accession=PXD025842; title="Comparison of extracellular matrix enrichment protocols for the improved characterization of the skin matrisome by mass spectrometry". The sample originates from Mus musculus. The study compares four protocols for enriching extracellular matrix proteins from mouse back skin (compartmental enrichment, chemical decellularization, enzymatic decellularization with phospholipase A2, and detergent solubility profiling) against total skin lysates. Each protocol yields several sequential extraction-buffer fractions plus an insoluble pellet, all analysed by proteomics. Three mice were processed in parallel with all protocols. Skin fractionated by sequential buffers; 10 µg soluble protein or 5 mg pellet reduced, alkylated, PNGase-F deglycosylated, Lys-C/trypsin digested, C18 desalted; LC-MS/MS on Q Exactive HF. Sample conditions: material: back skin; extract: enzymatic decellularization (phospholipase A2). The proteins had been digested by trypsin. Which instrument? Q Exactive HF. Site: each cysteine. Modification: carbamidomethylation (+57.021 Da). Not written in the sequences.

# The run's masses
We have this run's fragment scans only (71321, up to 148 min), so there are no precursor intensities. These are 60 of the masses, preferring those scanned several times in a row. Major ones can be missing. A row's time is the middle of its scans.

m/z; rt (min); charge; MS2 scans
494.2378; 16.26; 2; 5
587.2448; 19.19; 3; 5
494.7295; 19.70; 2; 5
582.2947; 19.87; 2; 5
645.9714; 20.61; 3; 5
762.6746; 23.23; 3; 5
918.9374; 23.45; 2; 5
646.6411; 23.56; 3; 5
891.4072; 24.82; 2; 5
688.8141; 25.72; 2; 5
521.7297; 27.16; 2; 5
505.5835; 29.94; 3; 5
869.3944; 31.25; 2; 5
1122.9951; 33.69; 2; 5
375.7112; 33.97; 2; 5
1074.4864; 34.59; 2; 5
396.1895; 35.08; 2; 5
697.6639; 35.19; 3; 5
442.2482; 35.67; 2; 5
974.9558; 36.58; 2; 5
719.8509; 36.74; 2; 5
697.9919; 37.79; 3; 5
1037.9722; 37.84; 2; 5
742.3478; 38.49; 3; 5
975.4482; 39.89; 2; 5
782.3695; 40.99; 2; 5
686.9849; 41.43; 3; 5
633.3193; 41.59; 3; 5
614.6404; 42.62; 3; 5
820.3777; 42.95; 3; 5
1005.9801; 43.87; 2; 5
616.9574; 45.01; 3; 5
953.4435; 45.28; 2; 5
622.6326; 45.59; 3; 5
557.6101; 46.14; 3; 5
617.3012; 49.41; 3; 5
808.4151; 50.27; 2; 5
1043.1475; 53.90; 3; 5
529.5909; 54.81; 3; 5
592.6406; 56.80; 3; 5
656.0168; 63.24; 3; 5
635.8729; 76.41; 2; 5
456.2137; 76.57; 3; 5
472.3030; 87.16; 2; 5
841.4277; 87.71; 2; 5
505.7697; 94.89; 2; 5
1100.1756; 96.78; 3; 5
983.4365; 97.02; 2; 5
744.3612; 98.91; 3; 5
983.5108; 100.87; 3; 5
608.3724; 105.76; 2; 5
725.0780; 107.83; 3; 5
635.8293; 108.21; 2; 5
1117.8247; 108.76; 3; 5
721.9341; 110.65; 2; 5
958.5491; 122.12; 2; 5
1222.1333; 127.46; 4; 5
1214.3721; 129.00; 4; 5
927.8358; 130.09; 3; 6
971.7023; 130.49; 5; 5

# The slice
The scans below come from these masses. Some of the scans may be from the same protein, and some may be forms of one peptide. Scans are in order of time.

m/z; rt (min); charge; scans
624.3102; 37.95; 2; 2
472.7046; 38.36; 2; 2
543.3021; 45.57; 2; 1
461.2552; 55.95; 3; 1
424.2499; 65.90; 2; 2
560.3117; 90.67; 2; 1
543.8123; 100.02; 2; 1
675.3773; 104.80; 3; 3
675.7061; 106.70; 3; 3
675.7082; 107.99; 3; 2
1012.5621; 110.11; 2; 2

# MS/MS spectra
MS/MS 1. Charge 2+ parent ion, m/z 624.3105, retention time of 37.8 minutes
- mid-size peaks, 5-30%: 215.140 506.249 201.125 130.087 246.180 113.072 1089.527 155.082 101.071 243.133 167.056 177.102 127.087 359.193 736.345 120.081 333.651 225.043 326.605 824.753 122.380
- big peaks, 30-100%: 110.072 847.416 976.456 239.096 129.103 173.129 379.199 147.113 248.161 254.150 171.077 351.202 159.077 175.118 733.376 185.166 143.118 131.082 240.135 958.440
Suggested sequence: ASLENNLEETK
Probability: 0.99
Assigned peaks: [(147.113, "y1"), (248.161, "y2"), (506.249, "y4"), (733.376, "y6"), (847.416, "y7"), (976.456, "y8"), (159.077, "b2"), (129.103, "y1-H2O"), (130.087, "y1-NH3"), (359.193, "y3-H2O"), (958.440, "y8-H2O"), (254.150, "b3-H2O"), (131.082, "a2")]

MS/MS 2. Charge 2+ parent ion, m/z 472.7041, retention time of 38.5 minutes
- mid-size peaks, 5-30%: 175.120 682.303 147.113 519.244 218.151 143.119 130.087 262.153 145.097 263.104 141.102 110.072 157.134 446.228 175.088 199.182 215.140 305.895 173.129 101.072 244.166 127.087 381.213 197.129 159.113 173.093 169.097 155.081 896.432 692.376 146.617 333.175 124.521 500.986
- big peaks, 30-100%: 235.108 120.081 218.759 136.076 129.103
Suggested sequence: DFYGEDAK
Probability: 0.99
Assigned peaks: [(147.113, "y1"), (218.151, "y2"), (333.175, "y3"), (519.244, "y5"), (682.303, "y6"), (263.104, "b2"), (129.103, "y1-H2O"), (130.087, "y1-NH3"), (235.108, "a2"), (120.081, "imm F"), (136.076, "imm Y")]

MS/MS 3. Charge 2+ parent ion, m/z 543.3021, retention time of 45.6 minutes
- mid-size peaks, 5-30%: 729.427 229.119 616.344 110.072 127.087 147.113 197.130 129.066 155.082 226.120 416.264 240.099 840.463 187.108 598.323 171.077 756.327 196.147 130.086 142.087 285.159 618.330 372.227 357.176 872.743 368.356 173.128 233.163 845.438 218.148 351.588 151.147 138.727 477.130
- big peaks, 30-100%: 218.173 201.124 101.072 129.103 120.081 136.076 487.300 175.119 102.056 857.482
Suggested sequence: VEQLEALQR
Probability: 0.99
Assigned peaks: [(175.119, "y1"), (416.264, "y3"), (487.300, "y4"), (616.344, "y5"), (729.427, "y6"), (857.482, "y7"), (229.119, "b2"), (357.176, "b3"), (840.463, "y7-NH3"), (201.124, "a2"), (101.072, "imm Q"), (102.056, "imm E")]

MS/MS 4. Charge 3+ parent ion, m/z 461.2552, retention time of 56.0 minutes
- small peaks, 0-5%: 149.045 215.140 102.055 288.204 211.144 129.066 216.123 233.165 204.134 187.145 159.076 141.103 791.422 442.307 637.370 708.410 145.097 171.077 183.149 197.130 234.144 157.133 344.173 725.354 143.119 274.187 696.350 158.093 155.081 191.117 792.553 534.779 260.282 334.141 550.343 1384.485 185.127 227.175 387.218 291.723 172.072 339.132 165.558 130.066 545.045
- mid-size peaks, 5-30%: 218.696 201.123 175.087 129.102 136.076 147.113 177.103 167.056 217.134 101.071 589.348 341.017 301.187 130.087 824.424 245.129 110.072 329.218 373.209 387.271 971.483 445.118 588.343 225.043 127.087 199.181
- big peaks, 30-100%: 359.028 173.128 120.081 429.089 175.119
Suggested sequence: TVLPFVNTHPEK
Probability: 0.99
Assigned peaks: [(147.113, "y1"), (373.209, "y3"), (725.354, "y6"), (824.424, "y7"), (971.483, "y8"), (534.779, "y9 2+"), (201.123, "b2"), (129.102, "y1-H2O"), (130.087, "y1-NH3"), (130.066, "y2-NH3 2+"), (173.128, "a2"), (696.350, "int. PFVNTH"), (102.055, "imm E"), (110.072, "imm H"), (120.081, "imm F")]

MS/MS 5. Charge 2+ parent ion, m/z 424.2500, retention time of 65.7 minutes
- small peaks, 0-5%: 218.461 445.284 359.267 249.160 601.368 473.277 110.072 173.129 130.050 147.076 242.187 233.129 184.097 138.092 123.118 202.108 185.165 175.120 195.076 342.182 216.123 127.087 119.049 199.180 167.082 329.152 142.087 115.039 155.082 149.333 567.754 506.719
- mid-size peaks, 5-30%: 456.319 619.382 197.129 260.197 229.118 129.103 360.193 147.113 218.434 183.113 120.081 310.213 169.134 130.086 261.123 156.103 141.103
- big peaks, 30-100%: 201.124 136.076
Suggested sequence: DLYPVIK
Probability: 0.99
Assigned peaks: [(147.113, "y1"), (260.197, "y2"), (359.267, "y3"), (456.319, "y4"), (619.382, "y5"), (229.118, "b2"), (129.103, "y1-H2O"), (130.086, "y1-NH3"), (242.187, "y2-H2O"), (201.124, "a2"), (169.134, "int. PV-CO"), (197.129, "int. PV"), (233.129, "int. YP-CO"), (261.123, "int. YP"), (310.213, "int. PVI"), (360.193, "int. YPV"), (473.277, "int. LYPV"), (136.076, "imm Y")]

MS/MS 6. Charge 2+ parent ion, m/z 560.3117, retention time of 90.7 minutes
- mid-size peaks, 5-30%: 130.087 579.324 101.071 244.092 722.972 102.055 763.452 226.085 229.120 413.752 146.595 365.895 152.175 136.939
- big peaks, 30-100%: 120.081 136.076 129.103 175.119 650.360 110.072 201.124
Suggested sequence: QDLLAYLQR
Probability: 0.95
Assigned peaks: [(175.119, "y1"), (579.324, "y4"), (650.360, "y5"), (763.452, "y6"), (244.092, "b2"), (226.085, "b2-H2O"), (101.071, "a1"), (136.076, "imm Y")]

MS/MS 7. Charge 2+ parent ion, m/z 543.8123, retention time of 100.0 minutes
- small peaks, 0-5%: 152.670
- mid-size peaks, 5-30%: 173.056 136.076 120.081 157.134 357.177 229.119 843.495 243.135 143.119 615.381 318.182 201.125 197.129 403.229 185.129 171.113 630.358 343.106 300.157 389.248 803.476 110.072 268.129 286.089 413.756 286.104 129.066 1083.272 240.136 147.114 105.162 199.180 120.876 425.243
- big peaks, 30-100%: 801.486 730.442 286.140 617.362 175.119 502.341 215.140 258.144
Suggested sequence: DGLALN(+0.98)LTLR
Probability: 0.99
Assigned peaks: [(175.119, "y1"), (389.248, "y3"), (502.341, "y4"), (617.362, "y5"), (730.442, "y6"), (801.486, "y7"), (173.056, "b2"), (286.140, "b3"), (357.177, "b4"), (268.129, "b3-H2O"), (258.144, "a3"), (143.119, "int. GL-CO"), (157.134, "int. LA-CO"), (171.113, "int. GL"), (185.129, "int. LA"), (197.129, "int. LT-H2O"), (201.125, "int. LN(+0.98)-CO"), (215.140, "int. LT"), (229.119, "int. LN(+0.98)"), (300.157, "int. ALN(+0.98)")]

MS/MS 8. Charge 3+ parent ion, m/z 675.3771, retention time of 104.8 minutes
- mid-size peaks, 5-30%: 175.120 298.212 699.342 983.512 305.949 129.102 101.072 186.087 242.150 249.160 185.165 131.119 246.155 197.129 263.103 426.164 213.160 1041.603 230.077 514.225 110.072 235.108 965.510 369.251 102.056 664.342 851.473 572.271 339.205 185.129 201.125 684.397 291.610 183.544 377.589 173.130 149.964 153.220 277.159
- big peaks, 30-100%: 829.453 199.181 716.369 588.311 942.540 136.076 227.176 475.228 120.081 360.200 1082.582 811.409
Suggested sequence: ILAATVDNANVLLQIDNAR
Probability: 0.99
Assigned peaks: [(175.120, "y1"), (246.155, "y2"), (360.200, "y3"), (475.228, "y4"), (588.311, "y5"), (716.369, "y6"), (829.453, "y7"), (942.540, "y8"), (1041.603, "y9"), (227.176, "b2"), (298.212, "b3"), (369.251, "b4"), (684.397, "b7"), (983.512, "b10"), (1082.582, "b11"), (699.342, "y6-NH3"), (851.473, "b9-H2O"), (965.510, "b10-H2O"), (199.181, "a2"), (173.130, "int. TV-CO"), (185.129, "int. LA"), (185.165, "int. VL-CO"), (186.087, "int. NA"), (201.125, "int. TV"), (213.160, "int. VL"), (230.077, "int. DN"), (242.150, "int. LQ"), (101.072, "imm Q")]

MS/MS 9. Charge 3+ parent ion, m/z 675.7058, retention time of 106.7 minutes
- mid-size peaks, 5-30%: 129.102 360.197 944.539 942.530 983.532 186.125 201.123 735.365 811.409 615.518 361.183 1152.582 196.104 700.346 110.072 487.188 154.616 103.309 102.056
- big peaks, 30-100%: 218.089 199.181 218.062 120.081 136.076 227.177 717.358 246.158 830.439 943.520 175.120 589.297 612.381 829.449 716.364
Relative to scan 8, the neutral mass is about 0.99 Da heavier. The peaks in common include scan 8's b2, b10, y1 and y2. Moved by the same mass: that scan's y3 to 361.183, y5 to 589.297, y6 to 717.358, y7 to 830.439, y8 to 943.520.
Suggested sequence: ILAATVDNANVLLQIDN(+0.98)AR
Probability: 0.99
Assigned peaks: [(175.120, "y1"), (246.158, "y2"), (361.183, "y3"), (589.297, "y5"), (717.358, "y6"), (830.439, "y7"), (943.520, "y8"), (227.177, "b2"), (983.532, "b10"), (199.181, "a2")]

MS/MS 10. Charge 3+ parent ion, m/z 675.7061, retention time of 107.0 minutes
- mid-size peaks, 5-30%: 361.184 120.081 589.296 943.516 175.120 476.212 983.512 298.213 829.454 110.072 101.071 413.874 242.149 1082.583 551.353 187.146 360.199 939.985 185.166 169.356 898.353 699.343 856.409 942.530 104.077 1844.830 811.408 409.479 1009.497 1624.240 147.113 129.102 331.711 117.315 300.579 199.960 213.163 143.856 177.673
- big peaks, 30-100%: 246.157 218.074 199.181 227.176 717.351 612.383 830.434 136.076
The same precursor as scan 9 and at about the same time. The peaks in common include scan 9's b10, y1, y2, y3, y5, y6, y7 and y8.
Suggested sequence: ILAATVDNANVLLQIDN(+0.98)AR
Probability: 0.99
Assigned peaks: [(175.120, "y1"), (246.157, "y2"), (361.184, "y3"), (476.212, "y4"), (589.296, "y5"), (717.351, "y6"), (830.434, "y7"), (943.516, "y8"), (227.176, "b2"), (298.213, "b3"), (983.512, "b10"), (1082.583, "b11"), (699.343, "y6-H2O"), (551.353, "b6-H2O"), (199.181, "a2"), (242.149, "int. LQ"), (101.071, "imm Q")]

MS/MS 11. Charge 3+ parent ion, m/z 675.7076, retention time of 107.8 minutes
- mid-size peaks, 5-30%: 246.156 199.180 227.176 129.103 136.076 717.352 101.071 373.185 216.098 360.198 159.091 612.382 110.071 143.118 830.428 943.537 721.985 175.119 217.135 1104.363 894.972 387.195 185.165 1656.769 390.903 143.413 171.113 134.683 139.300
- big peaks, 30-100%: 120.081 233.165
Suggested sequence: ILAATVDNANVLLQIDN(+0.98)AR
Probability: 0.45
Runners-up: ILAATVDNANVLLQ(+0.98)IDNAR (0.40)
The doubt is over which residue is modified.
Assigned peaks, taking the likeliest candidate: [(175.119, "y1"), (246.156, "y2"), (717.352, "y6"), (227.176, "b2"), (199.180, "a2"), (101.071, "imm Q")]

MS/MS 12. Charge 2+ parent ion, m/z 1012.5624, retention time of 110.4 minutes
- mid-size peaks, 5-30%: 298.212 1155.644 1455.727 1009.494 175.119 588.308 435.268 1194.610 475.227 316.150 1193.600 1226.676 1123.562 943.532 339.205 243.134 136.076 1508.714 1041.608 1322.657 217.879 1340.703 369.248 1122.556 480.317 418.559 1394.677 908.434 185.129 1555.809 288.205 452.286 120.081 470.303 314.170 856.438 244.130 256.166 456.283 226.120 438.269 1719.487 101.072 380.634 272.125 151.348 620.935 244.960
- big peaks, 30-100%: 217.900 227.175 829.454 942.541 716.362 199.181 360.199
Same neutral mass as scan 8, in a different charge state, but 6 min later. Shared peaks include that scan's y1, y3, y4, y5, y6, y7, y8 and y9.
Suggested sequence: ILAATVDNANVLLQIDNAR
Probability: 0.99
Assigned peaks: [(175.119, "y1"), (360.199, "y3"), (475.227, "y4"), (588.308, "y5"), (716.362, "y6"), (829.454, "y7"), (942.541, "y8"), (1041.608, "y9"), (1155.644, "y10"), (1226.676, "y11"), (1340.703, "y12"), (1455.727, "y13"), (227.175, "b2"), (298.212, "b3"), (369.248, "b4"), (470.303, "b5"), (452.286, "b5-H2O"), (199.181, "a2"), (185.129, "int. LA"), (226.120, "int. AAT-H2O"), (244.130, "int. AAT"), (256.166, "int. LAA"), (316.150, "int. TVD"), (101.072, "imm Q")]

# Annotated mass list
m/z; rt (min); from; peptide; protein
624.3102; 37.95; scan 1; ASLENNLEETK; Krt14 (or a close relative)
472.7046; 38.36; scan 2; DFYGEDAK; Aldh3a1
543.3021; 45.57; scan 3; VEQLEALQR; Aldh3a1
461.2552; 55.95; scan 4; TVLPFVNTHPEK; Itgb2
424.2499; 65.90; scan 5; DLYPVIK; Aldh3a1
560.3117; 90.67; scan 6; QDLLAYLQR; Ctnna1 (or a close relative)
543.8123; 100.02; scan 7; DGLALN(+0.98)LTLR; Lamb2
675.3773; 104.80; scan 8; ILAATVDNANVLLQIDNAR; Krt14 (or a close relative)
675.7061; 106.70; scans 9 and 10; ILAATVDNANVLLQIDN(+0.98)AR; Krt14 (or a close relative)
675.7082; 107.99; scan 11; ILAATVDNANVLLQIDN(+0.98)AR (site uncertain); Krt14 (or a close relative)
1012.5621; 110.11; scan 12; ILAATVDNANVLLQIDNAR; Krt14 (or a close relative)

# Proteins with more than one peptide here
- Scans 1, 8, 9, 10, 11 and 12: 2 peptides of Keratin, type I cytoskeletal 14 (Krt14, Q61781). These scans cover residues 182-200 and 359-369 of its 484 residues.
- Scans 2, 3 and 5: 3 peptides of Aldehyde dehydrogenase, dimeric NADP-preferring (Aldh3a1, P47739). These scans cover residues 27-35, 161-167 and 270-277 of its 453 residues.